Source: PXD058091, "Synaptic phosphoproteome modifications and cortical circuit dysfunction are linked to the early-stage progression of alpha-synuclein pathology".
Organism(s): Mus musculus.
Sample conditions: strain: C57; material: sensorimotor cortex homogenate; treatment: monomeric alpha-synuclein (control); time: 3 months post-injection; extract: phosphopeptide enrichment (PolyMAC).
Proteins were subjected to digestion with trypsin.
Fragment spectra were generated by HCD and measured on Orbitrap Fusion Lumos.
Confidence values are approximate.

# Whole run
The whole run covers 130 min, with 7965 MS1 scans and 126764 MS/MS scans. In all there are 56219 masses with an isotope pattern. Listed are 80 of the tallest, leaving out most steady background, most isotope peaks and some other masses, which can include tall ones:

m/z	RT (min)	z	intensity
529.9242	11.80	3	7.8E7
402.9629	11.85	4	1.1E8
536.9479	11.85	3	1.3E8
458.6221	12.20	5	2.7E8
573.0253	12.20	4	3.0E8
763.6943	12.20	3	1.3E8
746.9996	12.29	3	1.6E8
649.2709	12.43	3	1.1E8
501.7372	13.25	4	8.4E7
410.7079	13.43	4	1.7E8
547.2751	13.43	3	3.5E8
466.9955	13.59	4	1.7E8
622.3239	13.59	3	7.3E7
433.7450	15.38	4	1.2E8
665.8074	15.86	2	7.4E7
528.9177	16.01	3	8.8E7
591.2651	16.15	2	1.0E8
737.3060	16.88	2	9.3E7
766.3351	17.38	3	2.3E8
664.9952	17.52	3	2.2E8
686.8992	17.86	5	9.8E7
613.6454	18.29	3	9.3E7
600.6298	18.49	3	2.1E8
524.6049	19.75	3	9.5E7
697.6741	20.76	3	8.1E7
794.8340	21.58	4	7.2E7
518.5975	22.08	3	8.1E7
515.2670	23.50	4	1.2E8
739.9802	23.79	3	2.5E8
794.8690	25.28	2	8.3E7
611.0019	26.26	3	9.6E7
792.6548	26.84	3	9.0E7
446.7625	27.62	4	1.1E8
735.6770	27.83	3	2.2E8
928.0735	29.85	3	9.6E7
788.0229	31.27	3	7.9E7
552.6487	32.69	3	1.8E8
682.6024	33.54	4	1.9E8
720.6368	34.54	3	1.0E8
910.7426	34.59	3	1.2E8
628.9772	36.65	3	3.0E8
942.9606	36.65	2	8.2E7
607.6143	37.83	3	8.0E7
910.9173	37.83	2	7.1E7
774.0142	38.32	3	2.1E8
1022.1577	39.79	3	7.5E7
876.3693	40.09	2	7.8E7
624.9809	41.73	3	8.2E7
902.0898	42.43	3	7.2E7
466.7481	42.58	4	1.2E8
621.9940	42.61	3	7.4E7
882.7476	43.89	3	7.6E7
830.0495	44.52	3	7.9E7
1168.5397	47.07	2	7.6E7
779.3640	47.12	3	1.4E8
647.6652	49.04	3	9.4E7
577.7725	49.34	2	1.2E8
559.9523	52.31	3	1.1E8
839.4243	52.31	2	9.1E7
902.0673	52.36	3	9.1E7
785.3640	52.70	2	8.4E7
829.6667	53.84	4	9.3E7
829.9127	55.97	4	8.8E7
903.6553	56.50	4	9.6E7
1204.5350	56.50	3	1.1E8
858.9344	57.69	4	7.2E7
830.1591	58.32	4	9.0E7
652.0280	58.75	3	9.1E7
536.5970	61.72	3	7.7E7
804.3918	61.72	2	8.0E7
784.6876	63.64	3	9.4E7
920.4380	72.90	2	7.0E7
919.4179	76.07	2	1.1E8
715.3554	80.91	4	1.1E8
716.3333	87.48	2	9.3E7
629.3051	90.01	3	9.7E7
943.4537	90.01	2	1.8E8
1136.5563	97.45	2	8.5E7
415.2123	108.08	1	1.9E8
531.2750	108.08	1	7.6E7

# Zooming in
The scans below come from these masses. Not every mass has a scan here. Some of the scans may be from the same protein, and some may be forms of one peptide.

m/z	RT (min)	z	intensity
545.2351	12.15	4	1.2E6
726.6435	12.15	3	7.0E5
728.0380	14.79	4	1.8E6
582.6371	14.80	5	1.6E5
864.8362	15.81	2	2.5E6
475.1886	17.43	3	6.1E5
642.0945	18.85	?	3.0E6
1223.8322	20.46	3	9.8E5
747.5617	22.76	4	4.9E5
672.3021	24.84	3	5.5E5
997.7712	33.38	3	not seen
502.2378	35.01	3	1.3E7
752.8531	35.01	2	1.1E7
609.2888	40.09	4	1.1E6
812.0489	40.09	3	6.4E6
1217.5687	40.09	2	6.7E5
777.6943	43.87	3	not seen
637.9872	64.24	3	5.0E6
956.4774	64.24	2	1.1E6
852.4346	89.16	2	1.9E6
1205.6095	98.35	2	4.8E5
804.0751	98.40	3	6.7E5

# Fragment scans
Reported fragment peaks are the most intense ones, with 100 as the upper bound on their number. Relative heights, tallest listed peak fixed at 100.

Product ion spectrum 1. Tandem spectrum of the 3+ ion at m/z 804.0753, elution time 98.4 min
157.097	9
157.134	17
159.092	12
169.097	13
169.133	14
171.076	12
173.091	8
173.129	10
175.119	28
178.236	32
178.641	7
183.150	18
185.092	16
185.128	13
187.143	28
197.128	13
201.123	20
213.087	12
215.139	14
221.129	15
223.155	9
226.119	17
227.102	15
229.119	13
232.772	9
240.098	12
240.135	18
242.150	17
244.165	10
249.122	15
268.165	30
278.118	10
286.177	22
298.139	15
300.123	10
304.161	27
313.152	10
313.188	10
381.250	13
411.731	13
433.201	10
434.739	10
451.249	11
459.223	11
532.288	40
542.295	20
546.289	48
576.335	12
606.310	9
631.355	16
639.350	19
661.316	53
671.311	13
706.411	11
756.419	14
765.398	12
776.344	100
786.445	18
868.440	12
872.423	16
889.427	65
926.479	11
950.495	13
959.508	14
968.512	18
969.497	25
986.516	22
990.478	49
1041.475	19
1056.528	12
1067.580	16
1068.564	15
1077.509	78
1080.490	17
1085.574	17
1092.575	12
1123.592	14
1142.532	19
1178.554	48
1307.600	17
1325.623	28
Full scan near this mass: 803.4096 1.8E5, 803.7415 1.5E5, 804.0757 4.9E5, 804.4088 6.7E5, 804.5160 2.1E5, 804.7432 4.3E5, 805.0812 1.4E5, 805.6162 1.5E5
Interpretation: IATIQQTTEVFTSTLDDLEER - confident
Explained peaks: 175.12 y1 | 304.16 y2 | 433.20 y3 | 546.29 y4 | 661.32 y5 | 776.34 y6 | 889.43 y7 | 990.48 y8 | 1077.51 y9 | 1178.55 y10 | 1325.62 y11 | 185.13 b2 | 286.18 b3 | 756.42 b7 | 986.52 b9 | 1085.57 b10 | 1307.60 y11-H2O | 268.17 b3-H2O | 381.25 b4-H2O | 968.51 b9-H2O | 969.50 b9-NH3 | 1067.58 b10-H2O | 1068.56 b10-NH3 | 157.13 a2 | 173.09 internal-AT | 187.14 internal-TI-CO | 197.13 internal-TI-H2O | 201.12 internal-EV-CO | 215.14 internal-TI | 221.13 internal-FT-CO | 229.12 internal-EV | 242.15 internal-IQ | 249.12 internal-FT | 459.22 internal-QQTT

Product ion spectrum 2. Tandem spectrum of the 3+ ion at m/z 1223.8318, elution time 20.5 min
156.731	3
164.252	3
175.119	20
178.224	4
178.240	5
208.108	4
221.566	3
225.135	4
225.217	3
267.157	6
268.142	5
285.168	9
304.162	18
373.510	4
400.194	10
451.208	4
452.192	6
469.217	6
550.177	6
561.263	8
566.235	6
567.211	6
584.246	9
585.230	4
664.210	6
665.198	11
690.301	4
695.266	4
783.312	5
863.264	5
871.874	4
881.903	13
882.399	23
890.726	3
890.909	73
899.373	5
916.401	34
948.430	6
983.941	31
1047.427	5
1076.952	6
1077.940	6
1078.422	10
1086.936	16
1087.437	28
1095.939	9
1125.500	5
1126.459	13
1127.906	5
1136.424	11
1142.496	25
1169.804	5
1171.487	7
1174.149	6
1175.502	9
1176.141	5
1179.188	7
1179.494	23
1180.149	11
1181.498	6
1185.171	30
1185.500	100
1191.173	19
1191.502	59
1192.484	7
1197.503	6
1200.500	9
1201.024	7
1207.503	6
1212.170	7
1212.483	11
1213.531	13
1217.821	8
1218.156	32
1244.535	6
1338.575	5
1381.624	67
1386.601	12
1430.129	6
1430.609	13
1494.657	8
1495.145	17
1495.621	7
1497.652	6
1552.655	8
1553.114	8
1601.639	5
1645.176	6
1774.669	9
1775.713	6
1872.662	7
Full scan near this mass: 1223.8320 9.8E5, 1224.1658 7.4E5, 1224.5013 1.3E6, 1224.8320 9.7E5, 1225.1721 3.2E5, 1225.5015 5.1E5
Interpretation: QRS(ph)DDESPSTSSGSSDADQRDPAAPEPEEQEER - fairly confident; else QRSDDES(ph)PSTSSGSSDADQRDPAAPEPEEQEER - doubtful
These differ only in where the modification sits.
Explained peaks (best match): 175.12 y1 | 304.16 y2 | 561.26 y4 | 690.30 y5 | 916.40 y7 | 1142.50 y9 | 1213.53 y10 | 1381.62 y12 | 890.91 y15^2+ | 948.43 y16^2+ | 983.94 y17^2+ | 1200.50 y22^2+ | 1386.60 y26^2+ | 1430.13 y27^2+ | 285.17 b2 | 899.37 y7-NH3 | 881.90 y15-H2O^2+ | 882.40 y15-NH3^2+ | 1191.50 y22-H2O^2+ | 267.16 b2-H2O | 268.14 b2-NH3 | 469.22 b4-H3PO4 | 584.25 b5-H3PO4 | 664.21 b5-H2O | 665.20 b5-NH3 | 1872.66 b18-NH3 | 1078.42 b20-H2O^2+ | 1095.94 b21-H3PO4^2+ | 1136.42 b21-NH3^2+ | 1191.17 p-H3PO4^3+ | 1217.82 p-H2O^3+ | 1218.16 p-NH3^3+ | 400.19 internal-DQR

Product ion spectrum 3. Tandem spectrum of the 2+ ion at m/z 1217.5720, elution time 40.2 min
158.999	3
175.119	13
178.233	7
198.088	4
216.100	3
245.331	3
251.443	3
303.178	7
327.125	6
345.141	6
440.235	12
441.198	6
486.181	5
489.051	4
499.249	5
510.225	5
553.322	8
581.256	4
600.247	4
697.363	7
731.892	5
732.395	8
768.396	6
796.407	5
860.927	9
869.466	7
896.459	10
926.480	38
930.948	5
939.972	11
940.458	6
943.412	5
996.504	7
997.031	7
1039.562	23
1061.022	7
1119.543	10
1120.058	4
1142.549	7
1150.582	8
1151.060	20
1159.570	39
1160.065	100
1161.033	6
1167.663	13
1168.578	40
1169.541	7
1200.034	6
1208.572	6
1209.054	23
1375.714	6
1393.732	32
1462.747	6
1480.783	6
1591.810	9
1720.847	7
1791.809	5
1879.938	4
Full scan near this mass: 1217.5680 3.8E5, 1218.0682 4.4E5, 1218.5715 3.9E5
Interpretation: QSELSAEES(ph)PEKLGTSQLHQR - confident
Explained peaks: 175.12 y1 | 303.18 y2 | 440.24 y3 | 553.32 y4 | 869.47 y7 | 926.48 y8 | 1039.56 y9 | 1167.66 y10 | 216.10 b2 | 345.14 b3 | 731.89 y13-H3PO4^2+ | 1591.81 y14-H3PO4 | 796.41 y14-H3PO4^2+ | 1720.85 y15-H3PO4 | 860.93 y15-H3PO4^2+ | 896.46 y16-H3PO4^2+ | 939.97 y17-H3PO4^2+ | 996.50 y18-H3PO4^2+ | 1061.02 y19-H3PO4^2+ | 198.09 b2-H2O | 327.13 b3-H2O | 441.20 b4-NH3 | 943.41 b9-H3PO4 | 1168.58 p-H3PO4^2+ | 1208.57 p-H2O^2+ | 1209.05 p-NH3^2+ | 732.40 y13-H3PO4^2+ isotope

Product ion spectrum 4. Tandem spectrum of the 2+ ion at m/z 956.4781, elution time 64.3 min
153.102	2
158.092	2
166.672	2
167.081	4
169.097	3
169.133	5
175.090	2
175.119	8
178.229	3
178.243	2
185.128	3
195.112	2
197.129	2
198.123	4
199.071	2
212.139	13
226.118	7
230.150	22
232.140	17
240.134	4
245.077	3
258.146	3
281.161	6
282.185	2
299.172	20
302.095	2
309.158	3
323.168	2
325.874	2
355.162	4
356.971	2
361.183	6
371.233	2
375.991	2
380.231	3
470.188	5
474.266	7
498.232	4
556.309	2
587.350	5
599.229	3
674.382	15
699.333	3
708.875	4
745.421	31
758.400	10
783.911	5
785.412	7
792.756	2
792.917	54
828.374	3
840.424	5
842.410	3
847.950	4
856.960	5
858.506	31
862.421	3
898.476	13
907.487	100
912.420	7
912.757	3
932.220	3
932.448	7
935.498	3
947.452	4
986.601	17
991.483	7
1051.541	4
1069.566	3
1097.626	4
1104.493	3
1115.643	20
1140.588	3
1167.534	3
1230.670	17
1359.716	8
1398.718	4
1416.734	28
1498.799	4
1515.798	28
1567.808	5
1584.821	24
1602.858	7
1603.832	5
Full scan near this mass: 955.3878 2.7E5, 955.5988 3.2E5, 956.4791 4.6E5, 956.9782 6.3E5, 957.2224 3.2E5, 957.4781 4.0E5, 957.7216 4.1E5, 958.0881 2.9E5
Interpretation: TKS(ph)VGEDEKLASLLEGR - confident
Explained peaks: 175.12 y1 | 232.14 y2 | 361.18 y3 | 474.27 y4 | 587.35 y5 | 674.38 y6 | 745.42 y7 | 858.51 y8 | 986.60 y9 | 1115.64 y10 | 1230.67 y11 | 1359.72 y12 | 1416.73 y13 | 708.88 y13^2+ | 1515.80 y14 | 758.40 y14^2+ | 230.15 b2 | 1167.53 b10 | 158.09 y1-NH3 | 1097.63 y10-H2O | 1398.72 y13-H2O | 1584.82 y15-H3PO4 | 792.92 y15-H3PO4^2+ | 856.96 y16-H3PO4^2+ | 212.14 b2-H2O | 299.17 b3-H3PO4 | 699.33 b7-H3PO4 | 828.37 b8-H3PO4 | 1140.59 b11-H3PO4 | 907.49 p-H3PO4^2+ | 185.13 internal-LA | 240.13 internal-EK-H2O | 245.08 internal-ED | 258.15 internal-EK

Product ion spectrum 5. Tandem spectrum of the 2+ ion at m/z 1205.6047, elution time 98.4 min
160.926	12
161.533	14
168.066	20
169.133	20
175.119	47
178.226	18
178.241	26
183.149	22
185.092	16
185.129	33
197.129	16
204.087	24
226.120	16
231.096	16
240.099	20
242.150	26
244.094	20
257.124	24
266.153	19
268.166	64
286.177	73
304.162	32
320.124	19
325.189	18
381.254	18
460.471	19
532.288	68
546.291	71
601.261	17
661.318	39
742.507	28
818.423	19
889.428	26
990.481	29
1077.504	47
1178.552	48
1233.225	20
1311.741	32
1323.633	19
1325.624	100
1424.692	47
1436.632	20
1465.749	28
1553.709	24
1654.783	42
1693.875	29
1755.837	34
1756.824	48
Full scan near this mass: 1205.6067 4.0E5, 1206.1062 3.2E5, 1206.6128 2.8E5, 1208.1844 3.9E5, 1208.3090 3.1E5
The same neutral mass as scan 1, in a different charge state and at about the same time. Shared peaks include scan 1's y2, y4, y5, y7, y8, y9, y10 and y11.
Interpretation: IATIQQTTEVFTSTLDDLEER - confident
Explained peaks: 175.12 y1 | 304.16 y2 | 546.29 y4 | 661.32 y5 | 889.43 y7 | 990.48 y8 | 1077.50 y9 | 1178.55 y10 | 1325.62 y11 | 1424.69 y12 | 1654.78 y14 | 1755.84 y15 | 185.13 b2 | 286.18 b3 | 268.17 b3-H2O | 381.25 b4-H2O | 231.10 internal-TE | 242.15 internal-IQ | 257.12 internal-QQ

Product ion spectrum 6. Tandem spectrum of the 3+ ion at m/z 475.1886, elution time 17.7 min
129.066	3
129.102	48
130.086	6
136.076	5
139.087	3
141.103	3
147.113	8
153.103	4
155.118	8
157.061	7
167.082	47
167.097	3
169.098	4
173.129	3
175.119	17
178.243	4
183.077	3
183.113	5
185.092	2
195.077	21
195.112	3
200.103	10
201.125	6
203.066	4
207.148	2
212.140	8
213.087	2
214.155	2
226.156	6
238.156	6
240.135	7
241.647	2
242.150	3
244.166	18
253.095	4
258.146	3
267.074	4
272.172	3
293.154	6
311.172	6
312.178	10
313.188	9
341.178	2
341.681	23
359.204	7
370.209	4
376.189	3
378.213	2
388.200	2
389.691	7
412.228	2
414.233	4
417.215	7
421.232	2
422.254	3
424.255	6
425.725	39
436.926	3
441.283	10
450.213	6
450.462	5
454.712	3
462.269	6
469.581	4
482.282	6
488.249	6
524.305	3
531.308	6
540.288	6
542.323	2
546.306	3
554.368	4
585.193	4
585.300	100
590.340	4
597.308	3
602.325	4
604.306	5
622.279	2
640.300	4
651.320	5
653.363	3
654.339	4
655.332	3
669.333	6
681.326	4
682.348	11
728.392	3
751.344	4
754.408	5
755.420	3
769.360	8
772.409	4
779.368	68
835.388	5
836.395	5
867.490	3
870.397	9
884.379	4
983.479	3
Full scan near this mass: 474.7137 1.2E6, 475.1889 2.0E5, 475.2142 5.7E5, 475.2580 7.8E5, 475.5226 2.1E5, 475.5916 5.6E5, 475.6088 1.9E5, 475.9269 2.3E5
Interpretation: SDGS(ph)LDDGDGIHR - leaning; else S(ph)DGSLDDGDGIHR - doubtful
These differ only in where the modification sits.
Explained peaks (best match): 175.12 y1 | 312.18 y2 | 482.28 y4 | 241.65 y4^2+ | 597.31 y5 | 654.34 y6 | 769.36 y7 | 884.38 y8 | 203.07 b2 | 751.34 y7-H2O

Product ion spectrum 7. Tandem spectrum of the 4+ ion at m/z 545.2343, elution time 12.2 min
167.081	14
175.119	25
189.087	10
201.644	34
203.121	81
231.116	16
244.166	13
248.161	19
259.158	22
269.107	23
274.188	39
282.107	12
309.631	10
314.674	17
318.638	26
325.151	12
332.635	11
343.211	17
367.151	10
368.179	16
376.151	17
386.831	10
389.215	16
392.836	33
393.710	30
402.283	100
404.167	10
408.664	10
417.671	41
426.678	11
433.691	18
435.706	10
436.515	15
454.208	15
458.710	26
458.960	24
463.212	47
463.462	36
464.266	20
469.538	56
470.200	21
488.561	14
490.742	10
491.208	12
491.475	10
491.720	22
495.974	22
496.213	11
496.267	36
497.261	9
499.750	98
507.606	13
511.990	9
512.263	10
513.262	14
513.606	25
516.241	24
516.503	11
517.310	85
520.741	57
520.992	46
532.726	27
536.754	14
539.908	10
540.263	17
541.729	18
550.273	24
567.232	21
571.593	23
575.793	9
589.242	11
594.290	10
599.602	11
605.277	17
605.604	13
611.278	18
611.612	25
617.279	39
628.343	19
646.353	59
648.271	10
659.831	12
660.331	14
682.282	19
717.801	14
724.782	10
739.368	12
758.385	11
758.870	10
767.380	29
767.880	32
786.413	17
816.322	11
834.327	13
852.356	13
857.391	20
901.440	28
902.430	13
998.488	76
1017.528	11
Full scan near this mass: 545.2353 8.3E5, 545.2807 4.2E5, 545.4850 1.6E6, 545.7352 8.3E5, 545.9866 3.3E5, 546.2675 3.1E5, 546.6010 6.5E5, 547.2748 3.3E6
Interpretation: VMHTQC(cam)HSTPDS(ph)AEDVRK - confident
Explained peaks: 402.28 y3 | 201.64 y3^2+ | 517.31 y4 | 259.16 y4^2+ | 646.35 y5 | 231.12 b2 | 368.18 b3 | 491.21 b8^2+ | 541.73 b9^2+ | 628.34 y5-H2O | 314.67 y5-H2O^2+ | 786.41 y7-H3PO4 | 393.71 y7-H3PO4^2+ | 433.69 y7-H2O^2+ | 901.44 y8-H3PO4 | 998.49 y9-H3PO4 | 499.75 y9-H3PO4^2+ | 550.27 y10-H3PO4^2+ | 532.73 b9-H2O^2+ | 682.28 b12-H3PO4^2+ | 717.80 b13-H3PO4^2+ | 203.12 a2 | 520.74 p-H3PO4^4+ | 520.99 p-H3PO4^4+ isotope

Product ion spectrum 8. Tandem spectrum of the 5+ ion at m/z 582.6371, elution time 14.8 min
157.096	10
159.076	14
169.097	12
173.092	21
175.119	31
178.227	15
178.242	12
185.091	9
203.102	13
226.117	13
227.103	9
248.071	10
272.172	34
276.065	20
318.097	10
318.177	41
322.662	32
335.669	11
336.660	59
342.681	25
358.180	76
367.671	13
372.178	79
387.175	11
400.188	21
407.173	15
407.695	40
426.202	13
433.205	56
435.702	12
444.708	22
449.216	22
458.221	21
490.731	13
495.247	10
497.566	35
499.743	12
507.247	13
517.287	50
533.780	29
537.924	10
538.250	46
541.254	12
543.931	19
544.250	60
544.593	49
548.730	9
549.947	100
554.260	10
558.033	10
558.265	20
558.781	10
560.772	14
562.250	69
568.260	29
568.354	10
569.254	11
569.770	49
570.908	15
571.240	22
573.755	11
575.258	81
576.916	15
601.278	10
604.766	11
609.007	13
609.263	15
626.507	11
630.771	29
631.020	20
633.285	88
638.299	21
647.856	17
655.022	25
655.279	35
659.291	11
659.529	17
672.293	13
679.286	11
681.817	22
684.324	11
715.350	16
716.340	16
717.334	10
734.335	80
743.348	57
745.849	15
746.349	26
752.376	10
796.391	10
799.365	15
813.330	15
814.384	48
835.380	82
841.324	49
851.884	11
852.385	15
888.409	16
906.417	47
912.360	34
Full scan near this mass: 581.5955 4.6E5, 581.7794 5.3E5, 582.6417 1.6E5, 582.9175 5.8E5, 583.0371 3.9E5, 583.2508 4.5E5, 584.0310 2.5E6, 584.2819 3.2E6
Interpretation: DC(cam)NSC(cam)GDHFNPDGASHGGPQDTDRHR - fairly confident
Explained peaks: 175.12 y1 | 342.68 y5^2+ | 541.25 y9^2+ | 569.77 y10^2+ | 638.30 y11^2+ | 681.82 y12^2+ | 717.33 y13^2+ | 745.85 y14^2+ | 497.57 y14^3+ | 851.88 y16^2+ | 568.26 y16^3+ | 276.07 b2 | 912.36 b25^3+ | 560.77 y10-H2O^2+ | 248.07 a2 | 746.35 y14^2+ isotope | 852.39 y16^2+ isotope

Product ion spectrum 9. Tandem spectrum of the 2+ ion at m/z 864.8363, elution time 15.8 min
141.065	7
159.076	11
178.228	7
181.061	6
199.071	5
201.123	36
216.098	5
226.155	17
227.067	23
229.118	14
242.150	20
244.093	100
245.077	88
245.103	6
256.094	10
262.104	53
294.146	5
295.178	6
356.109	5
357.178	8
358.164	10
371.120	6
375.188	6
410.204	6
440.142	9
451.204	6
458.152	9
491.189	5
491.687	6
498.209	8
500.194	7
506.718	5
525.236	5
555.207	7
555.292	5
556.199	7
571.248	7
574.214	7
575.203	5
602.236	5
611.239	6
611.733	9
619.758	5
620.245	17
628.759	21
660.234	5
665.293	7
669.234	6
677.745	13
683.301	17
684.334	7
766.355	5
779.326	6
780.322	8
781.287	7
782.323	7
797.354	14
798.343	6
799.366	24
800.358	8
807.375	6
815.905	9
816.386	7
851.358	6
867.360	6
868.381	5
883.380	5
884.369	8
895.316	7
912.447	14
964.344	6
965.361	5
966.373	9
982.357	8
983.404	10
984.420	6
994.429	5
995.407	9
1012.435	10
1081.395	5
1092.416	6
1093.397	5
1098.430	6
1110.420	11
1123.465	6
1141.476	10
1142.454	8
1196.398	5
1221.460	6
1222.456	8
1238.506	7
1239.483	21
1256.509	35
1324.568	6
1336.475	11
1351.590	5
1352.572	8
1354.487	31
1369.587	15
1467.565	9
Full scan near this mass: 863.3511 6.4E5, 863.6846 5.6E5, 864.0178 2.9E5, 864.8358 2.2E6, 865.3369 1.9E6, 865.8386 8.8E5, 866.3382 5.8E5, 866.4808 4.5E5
Interpretation: GTDDS(ph)PKNSQEDLQD - fairly confident
Explained peaks: 262.10 y2 | 375.19 y3 | 159.08 b2 | 781.29 b7 | 895.32 b8 | 982.36 b9 | 491.69 b9^2+ | 1110.42 b10 | 1354.49 b12 | 677.75 b12^2+ | 1467.57 b13 | 244.09 y2-H2O | 245.08 y2-NH3 | 357.18 y3-H2O | 358.16 y3-NH3 | 602.24 y5-NH3 | 141.07 b2-H2O | 256.09 b3-H2O | 371.12 b4-H2O | 458.15 b5-H3PO4 | 555.21 b6-H3PO4 | 683.30 b7-H3PO4 | 797.35 b8-H3PO4 | 884.37 b9-H3PO4 | 964.34 b9-H2O | 1012.44 b10-H3PO4 | 1092.42 b10-H2O | 1093.40 b10-NH3 | 506.72 b10-H3PO4^2+ | 1141.48 b11-H3PO4 | 1221.46 b11-H2O | 571.25 b11-H3PO4^2+ | 1256.51 b12-H3PO4 | 1336.48 b12-H2O | 628.76 b12-H3PO4^2+ | 669.23 b12-NH3^2+ | 1369.59 b13-H3PO4 | 201.12 internal-DL-CO | 216.10 internal-SQ | 226.16 internal-PK | 229.12 internal-DL | 242.15 internal-LQ | 555.29 internal-PKNSQ | 684.33 internal-PKNSQE | 1222.46 b11-H2O isotope

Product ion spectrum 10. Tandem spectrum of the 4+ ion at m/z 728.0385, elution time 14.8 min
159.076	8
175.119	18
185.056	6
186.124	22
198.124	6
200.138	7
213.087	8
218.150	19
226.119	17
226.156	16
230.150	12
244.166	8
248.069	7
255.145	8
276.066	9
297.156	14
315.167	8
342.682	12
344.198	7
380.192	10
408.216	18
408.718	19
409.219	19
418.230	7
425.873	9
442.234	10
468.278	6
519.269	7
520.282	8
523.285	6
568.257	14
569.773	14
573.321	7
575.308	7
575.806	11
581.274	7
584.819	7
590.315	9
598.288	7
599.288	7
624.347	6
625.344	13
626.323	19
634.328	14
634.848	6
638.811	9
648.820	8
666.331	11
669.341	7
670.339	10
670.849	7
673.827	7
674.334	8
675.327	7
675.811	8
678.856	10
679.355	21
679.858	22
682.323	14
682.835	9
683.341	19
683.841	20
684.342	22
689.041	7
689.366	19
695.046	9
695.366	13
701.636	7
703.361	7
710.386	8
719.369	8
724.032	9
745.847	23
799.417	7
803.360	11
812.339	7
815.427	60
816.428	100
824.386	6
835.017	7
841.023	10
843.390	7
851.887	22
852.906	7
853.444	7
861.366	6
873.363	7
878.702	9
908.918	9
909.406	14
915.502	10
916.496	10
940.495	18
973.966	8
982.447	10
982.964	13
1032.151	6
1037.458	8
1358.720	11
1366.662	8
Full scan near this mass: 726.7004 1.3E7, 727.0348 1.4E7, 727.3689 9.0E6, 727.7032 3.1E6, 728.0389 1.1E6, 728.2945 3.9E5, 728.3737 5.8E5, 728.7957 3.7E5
Same neutral mass as scan 8, at another charge and at about the same time. The peaks in common include scan 8's b2, y1, y5^2+, y10^2+, y14^2+, y16^2+ and y16^3+.
Interpretation: DC(cam)NSC(cam)GDHFNPDGASHGGPQDTDRHR - fairly confident
Explained peaks: 175.12 y1 | 468.28 y3 | 342.68 y5^2+ | 569.77 y10^2+ | 425.87 y11^3+ | 745.85 y14^2+ | 803.36 y15^2+ | 851.89 y16^2+ | 568.26 y16^3+ | 908.92 y17^2+ | 982.45 y18^2+ | 878.70 y24^3+ | 276.07 b2 | 248.07 a2

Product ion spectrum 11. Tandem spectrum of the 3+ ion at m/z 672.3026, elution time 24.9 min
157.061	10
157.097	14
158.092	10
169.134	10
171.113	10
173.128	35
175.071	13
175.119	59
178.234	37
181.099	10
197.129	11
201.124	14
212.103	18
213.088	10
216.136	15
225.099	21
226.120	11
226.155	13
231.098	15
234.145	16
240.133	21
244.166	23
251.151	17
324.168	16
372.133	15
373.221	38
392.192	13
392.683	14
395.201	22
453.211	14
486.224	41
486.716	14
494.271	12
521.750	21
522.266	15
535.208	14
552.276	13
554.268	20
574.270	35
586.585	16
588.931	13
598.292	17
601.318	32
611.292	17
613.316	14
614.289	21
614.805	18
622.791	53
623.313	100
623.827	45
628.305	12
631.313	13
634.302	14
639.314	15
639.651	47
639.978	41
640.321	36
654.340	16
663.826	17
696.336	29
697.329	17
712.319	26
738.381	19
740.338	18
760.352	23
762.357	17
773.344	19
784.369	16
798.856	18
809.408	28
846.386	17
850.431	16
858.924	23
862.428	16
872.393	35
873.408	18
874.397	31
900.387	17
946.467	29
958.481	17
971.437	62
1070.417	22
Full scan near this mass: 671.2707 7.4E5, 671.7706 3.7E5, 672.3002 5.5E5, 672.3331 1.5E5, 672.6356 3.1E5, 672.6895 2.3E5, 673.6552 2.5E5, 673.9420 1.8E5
Interpretation: GLSHVSDLHPNC(cam)TGS(ph)PTR - fairly confident; else GLSHVSDLHPNC(cam)T(ph)GSPTR - doubtful
These differ only in where the modification sits.
Explained peaks (best match): 175.12 y1 | 373.22 y3 | 535.21 y9^2+ | 586.59 y15^3+ | 171.11 b2 | 395.20 b4 | 494.27 b5 | 696.34 b7 | 809.41 b8 | 946.47 b9 | 522.27 b10^2+ | 158.09 y1-NH3 | 760.35 y7-H3PO4 | 874.40 y8-H3PO4 | 971.44 y9-H3PO4 | 486.22 y9-H3PO4^2+ | 611.29 y11-H3PO4^2+ | 712.32 y13-H3PO4^2+ | 240.13 b3-H2O | 639.65 p-H3PO4^3+ | 324.17 internal-SHV | 372.13 internal-PNC(cam) | 453.21 internal-SDLH

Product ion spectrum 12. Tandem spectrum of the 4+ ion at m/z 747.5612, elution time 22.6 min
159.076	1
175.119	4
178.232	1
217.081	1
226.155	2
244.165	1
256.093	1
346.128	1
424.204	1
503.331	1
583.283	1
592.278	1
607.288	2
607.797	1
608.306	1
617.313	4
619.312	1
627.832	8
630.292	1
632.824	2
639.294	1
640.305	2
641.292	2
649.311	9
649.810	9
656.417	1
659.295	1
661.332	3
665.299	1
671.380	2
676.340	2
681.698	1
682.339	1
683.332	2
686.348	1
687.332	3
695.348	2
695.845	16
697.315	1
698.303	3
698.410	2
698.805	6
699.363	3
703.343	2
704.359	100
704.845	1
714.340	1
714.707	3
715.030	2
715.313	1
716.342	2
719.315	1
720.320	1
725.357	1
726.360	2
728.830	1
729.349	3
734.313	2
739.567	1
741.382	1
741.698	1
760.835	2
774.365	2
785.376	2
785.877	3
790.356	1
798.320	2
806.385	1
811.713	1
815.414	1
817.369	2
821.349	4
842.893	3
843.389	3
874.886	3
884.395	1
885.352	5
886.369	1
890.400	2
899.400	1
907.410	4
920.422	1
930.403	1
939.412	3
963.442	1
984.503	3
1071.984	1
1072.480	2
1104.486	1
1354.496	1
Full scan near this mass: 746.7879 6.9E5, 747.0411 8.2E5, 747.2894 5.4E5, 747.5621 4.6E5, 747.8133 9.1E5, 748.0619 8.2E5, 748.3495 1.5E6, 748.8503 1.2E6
Interpretation: GTDDS(ph)PKNSQEDLQDRHVSSEEM(ox)MR - tentative; else GTDDS(ph)PKNSQEDLQDRHVSSEEMM(ox)R - doubtful; else GTDDSPKNS(ph)QEDLQDRHVSSEEM(ox)MR - doubtful
These differ only in where the modification sits.
Explained peaks (best match): 175.12 y1 | 798.32 y6 | 885.35 y7 | 639.29 y10^2+ | 760.84 y12^2+ | 817.37 y13^2+ | 874.89 y14^2+ | 939.41 y15^2+ | 698.30 y17^3+ | 159.08 b2 | 1354.50 b12 | 734.31 y6-CH4SO | 821.35 y7-CH4SO | 920.42 y8-CH4SO | 607.29 y10-CH4SO^2+ | 630.29 y10-H2O^2+ | 728.83 y12-CH4SO^2+ | 785.38 y13-CH4SO^2+ | 842.89 y14-CH4SO^2+ | 907.41 y15-CH4SO^2+ | 930.40 y15-H2O^2+ | 256.09 b3-H2O | 785.88 y13-CH4SO^2+ isotope | 843.39 y14-CH4SO^2+ isotope

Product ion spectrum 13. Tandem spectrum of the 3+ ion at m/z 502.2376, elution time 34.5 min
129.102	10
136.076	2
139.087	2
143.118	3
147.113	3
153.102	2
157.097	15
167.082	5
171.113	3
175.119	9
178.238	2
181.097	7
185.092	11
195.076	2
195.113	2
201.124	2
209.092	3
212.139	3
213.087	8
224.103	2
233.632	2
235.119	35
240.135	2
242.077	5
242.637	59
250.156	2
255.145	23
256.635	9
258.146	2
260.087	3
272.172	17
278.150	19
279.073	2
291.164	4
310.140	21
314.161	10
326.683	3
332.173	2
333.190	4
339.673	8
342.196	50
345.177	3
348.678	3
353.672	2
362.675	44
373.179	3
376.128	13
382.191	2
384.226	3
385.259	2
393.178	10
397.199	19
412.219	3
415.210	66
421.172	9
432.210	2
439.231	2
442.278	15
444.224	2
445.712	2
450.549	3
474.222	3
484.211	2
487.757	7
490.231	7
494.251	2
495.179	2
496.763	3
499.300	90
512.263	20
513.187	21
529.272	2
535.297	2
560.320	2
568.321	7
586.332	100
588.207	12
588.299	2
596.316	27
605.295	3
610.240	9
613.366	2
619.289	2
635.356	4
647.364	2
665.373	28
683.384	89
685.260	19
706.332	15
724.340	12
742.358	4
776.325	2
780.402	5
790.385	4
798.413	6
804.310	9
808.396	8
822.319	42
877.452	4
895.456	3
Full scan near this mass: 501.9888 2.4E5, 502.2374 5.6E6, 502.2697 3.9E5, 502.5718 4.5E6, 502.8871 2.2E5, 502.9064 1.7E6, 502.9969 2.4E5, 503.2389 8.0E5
Interpretation: HPPT(ph)PPDPSGGLPR - confident
Explained peaks: 175.12 y1 | 272.17 y2 | 385.26 y3 | 442.28 y4 | 499.30 y5 | 250.16 y5^2+ | 586.33 y6 | 683.38 y7 | 342.20 y7^2+ | 798.41 y8 | 496.76 y10^2+ | 235.12 b2 | 332.17 b3 | 513.19 b4 | 610.24 b5 | 822.32 b7 | 255.15 y2-NH3 | 568.32 y6-H2O | 665.37 y7-H2O | 333.19 y7-H2O^2+ | 780.40 y8-H2O | 877.45 y9-H2O | 439.23 y9-H2O^2+ | 487.76 y10-H2O^2+ | 314.16 b3-H2O | 415.21 b4-H3PO4 | 495.18 b4-H2O | 512.26 b5-H3PO4 | 256.64 b5-H3PO4^2+ | 724.34 b7-H3PO4 | 804.31 b7-H2O | 362.68 b7-H3PO4^2+ | 143.12 internal-GL-CO | 157.10 internal-PS-CO | 167.08 internal-PS-H2O | 171.11 internal-GL | 185.09 internal-PS | 195.11 internal-PP | 213.09 internal-PD | 279.07 internal-PT(ph) | 310.14 internal-PPD | 376.13 internal-PPT(ph) | 412.22 internal-PSGGL | 588.21 internal-PT(ph)PPD | 685.26 internal-PPT(ph)PPD

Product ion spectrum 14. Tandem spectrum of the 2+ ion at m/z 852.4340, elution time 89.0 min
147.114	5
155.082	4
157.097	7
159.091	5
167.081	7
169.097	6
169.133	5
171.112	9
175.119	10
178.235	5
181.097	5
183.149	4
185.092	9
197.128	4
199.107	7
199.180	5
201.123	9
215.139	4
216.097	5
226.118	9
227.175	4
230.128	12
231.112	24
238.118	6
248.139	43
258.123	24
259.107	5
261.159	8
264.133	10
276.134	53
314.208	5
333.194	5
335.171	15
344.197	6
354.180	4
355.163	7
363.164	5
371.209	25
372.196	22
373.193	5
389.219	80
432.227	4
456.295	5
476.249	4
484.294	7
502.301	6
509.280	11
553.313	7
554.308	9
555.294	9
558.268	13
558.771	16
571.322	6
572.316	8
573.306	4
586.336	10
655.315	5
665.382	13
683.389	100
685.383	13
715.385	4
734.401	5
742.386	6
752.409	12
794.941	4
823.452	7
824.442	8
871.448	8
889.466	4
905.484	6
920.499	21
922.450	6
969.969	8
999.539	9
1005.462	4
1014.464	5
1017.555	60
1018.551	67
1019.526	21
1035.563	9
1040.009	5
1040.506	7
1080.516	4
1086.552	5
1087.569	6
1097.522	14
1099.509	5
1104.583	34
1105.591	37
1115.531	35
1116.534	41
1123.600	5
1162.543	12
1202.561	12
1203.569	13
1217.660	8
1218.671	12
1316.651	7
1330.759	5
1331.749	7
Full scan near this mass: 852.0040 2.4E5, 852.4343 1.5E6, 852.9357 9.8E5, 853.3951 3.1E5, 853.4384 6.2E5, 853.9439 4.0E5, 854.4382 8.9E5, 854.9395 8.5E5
Interpretation: QFLISPPAS(ph)PPVGWK - confident
Explained peaks: 147.11 y1 | 333.19 y2 | 586.34 y5 | 683.39 y6 | 1115.53 y10 | 558.27 y10^2+ | 1202.56 y11 | 276.13 b2 | 389.22 b3 | 502.30 b4 | 752.41 y7-H3PO4 | 823.45 y8-H3PO4 | 920.50 y9-H3PO4 | 1017.56 y10-H3PO4 | 1097.52 y10-H2O | 509.28 y10-H3PO4^2+ | 1104.58 y11-H3PO4 | 1217.66 y12-H3PO4 | 1330.76 y13-H3PO4 | 258.12 b2-H2O | 259.11 b2-NH3 | 371.21 b3-H2O | 372.20 b3-NH3 | 484.29 b4-H2O | 571.32 b5-H2O | 572.32 b5-NH3 | 248.14 a2 | 157.10 internal-VG | 167.08 internal-SP-H2O | 169.10 internal-PA | 169.13 internal-PV-CO | 185.09 internal-SP | 197.13 internal-PV | 199.18 internal-LI-CO | 201.12 internal-IS | 227.18 internal-LI | 261.16 internal-FL | 314.21 internal-LIS | 159.09 immonium W | 558.77 y10^2+ isotope | 1018.55 y10-H3PO4 isotope | 1105.59 y11-H3PO4 isotope | 1116.53 y10 isotope | 1203.57 y11 isotope

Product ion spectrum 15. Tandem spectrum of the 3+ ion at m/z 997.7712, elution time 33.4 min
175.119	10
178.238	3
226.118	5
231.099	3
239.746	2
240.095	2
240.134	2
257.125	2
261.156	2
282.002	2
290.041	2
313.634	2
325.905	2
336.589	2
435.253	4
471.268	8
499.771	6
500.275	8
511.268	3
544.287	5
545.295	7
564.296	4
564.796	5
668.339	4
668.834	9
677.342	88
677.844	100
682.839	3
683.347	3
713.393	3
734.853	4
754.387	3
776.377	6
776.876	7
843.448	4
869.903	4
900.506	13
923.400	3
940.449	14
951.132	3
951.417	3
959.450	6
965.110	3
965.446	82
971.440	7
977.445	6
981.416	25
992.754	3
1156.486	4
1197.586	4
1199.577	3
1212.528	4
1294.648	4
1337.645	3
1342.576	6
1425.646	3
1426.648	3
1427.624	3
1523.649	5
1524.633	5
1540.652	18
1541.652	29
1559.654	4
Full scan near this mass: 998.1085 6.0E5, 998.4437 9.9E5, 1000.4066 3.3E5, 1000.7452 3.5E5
Interpretation: RGPAETAAADSEADT(ph)DPEEERIEAGPAR - fairly confident
Explained peaks: 175.12 y1 | 471.27 y5 | 713.39 y7 | 435.25 y8^2+ | 499.77 y9^2+ | 564.30 y10^2+ | 677.34 y12^2+ | 734.85 y13^2+ | 511.27 b5 | 683.35 b7 | 754.39 b8 | 940.45 b10 | 1342.58 b14 | 668.34 y12-H2O^2+ | 668.83 y12-NH3^2+ | 776.38 y14-H3PO4^2+ | 977.45 y18-H3PO4^2+ | 1425.65 b15-H3PO4 | 1540.65 b16-H3PO4 | 965.11 p-H3PO4^3+ | 226.12 internal-GPA | 564.80 y10^2+ isotope | 677.84 y12^2+ isotope | 776.88 y14-H3PO4^2+ isotope | 1426.65 b15-H3PO4 isotope | 1541.65 b16-H3PO4 isotope

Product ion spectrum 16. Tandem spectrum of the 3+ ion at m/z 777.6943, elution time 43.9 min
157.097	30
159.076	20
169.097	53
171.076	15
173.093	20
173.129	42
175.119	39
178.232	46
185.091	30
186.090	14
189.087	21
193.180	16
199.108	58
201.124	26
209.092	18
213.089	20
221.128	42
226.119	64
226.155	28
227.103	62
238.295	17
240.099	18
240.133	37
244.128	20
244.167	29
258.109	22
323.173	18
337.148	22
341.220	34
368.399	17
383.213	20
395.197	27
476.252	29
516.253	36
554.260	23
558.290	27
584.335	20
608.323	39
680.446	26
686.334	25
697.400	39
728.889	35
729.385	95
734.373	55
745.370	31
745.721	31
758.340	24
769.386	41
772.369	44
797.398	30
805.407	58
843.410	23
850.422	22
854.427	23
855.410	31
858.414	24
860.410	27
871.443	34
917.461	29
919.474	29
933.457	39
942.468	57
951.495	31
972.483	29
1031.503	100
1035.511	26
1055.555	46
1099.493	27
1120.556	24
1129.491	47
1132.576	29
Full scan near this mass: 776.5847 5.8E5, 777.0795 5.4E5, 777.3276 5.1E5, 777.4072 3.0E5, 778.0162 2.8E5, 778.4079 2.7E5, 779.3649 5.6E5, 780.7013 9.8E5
Interpretation: TFTGEHVVALM(ox)PEAGS(ph)PQHAR - confident
Explained peaks: 175.12 y1 | 383.21 y3 | 608.32 y5 | 1129.49 y10 | 337.15 b6^2+ | 772.37 b7 | 871.44 b8 | 942.47 b9 | 1055.56 b10 | 734.37 y7-H3PO4 | 805.41 y8-H3PO4 | 1031.50 y10-H3PO4 | 516.25 y10-H3PO4^2+ | 221.13 a2 | 240.10 internal-EAG-H2O | 258.11 internal-EAG

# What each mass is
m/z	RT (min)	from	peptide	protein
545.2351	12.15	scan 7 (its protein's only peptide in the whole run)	VMHTQC(cam)HSTPDS(ph)AEDVRK	Ahsg (rests on one peptide)
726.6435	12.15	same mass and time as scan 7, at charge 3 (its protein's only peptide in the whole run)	VMHTQC(cam)HSTPDS(ph)AEDVRK	Ahsg (rests on one peptide)
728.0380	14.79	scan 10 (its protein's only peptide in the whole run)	DC(cam)NSC(cam)GDHFNPDGASHGGPQDTDRHR	Ccs (rests on one peptide)
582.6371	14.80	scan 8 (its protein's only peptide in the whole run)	DC(cam)NSC(cam)GDHFNPDGASHGGPQDTDRHR	Ccs (rests on one peptide)
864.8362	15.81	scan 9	GTDDS(ph)PKNSQEDLQD	Tceal3 (or a close relative)
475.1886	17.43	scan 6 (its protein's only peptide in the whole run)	SDGS(ph)LDDGDGIHR (site uncertain)	Serinc1 (rests on one peptide)
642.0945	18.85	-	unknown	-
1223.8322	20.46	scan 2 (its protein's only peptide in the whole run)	QRS(ph)DDESPSTSSGSSDADQRDPAAPEPEEQEER (site uncertain)	Ube2e3 (rests on one peptide)
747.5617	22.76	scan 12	GTDDS(ph)PKNSQEDLQDRHVSSEEM(ox)MR (site uncertain)	Tceal3 (or a close relative)
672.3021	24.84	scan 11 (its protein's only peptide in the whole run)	GLSHVSDLHPNC(cam)TGS(ph)PTR (site uncertain)	Ankrd12 (rests on one peptide)
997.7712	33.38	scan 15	RGPAETAAADSEADT(ph)DPEEERIEAGPAR	Fbxo31
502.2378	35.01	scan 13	HPPT(ph)PPDPSGGLPR	Gabbr1
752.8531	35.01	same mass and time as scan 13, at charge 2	HPPT(ph)PPDPSGGLPR	Gabbr1
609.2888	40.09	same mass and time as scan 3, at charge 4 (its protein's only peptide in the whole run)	QSELSAEES(ph)PEKLGTSQLHQR	Ccdc93 (rests on one peptide)
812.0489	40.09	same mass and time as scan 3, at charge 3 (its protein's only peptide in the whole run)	QSELSAEES(ph)PEKLGTSQLHQR	Ccdc93 (rests on one peptide)
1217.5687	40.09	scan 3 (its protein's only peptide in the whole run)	QSELSAEES(ph)PEKLGTSQLHQR	Ccdc93 (rests on one peptide)
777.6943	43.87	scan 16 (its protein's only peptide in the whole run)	TFTGEHVVALM(ox)PEAGS(ph)PQHAR	Gdap1l1 (rests on one peptide)
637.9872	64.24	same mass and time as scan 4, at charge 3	TKS(ph)VGEDEKLASLLEGR	Shank3
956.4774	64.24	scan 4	TKS(ph)VGEDEKLASLLEGR	Shank3
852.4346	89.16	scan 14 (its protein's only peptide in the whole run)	QFLISPPAS(ph)PPVGWK	Rcan1 (or a close relative) (rests on one peptide)
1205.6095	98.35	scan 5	IATIQQTTEVFTSTLDDLEER	Gabbr1
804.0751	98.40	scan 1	IATIQQTTEVFTSTLDDLEER	Gabbr1

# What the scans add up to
- Scans 1, 5 and 13: 2 peptides of Gamma-aminobutyric acid type B receptor subunit 1 (Gabbr1, Q9WV18). These scans cover residues 308-328 and 926-939 of its 960 residues.
- Scans 9 and 12: 2 peptides of Transcription elongation factor A protein-like 3 (Tceal3, Q8R0A5). These scans cover residues 116-140 of its 200 residues. Each could also come from a close relative.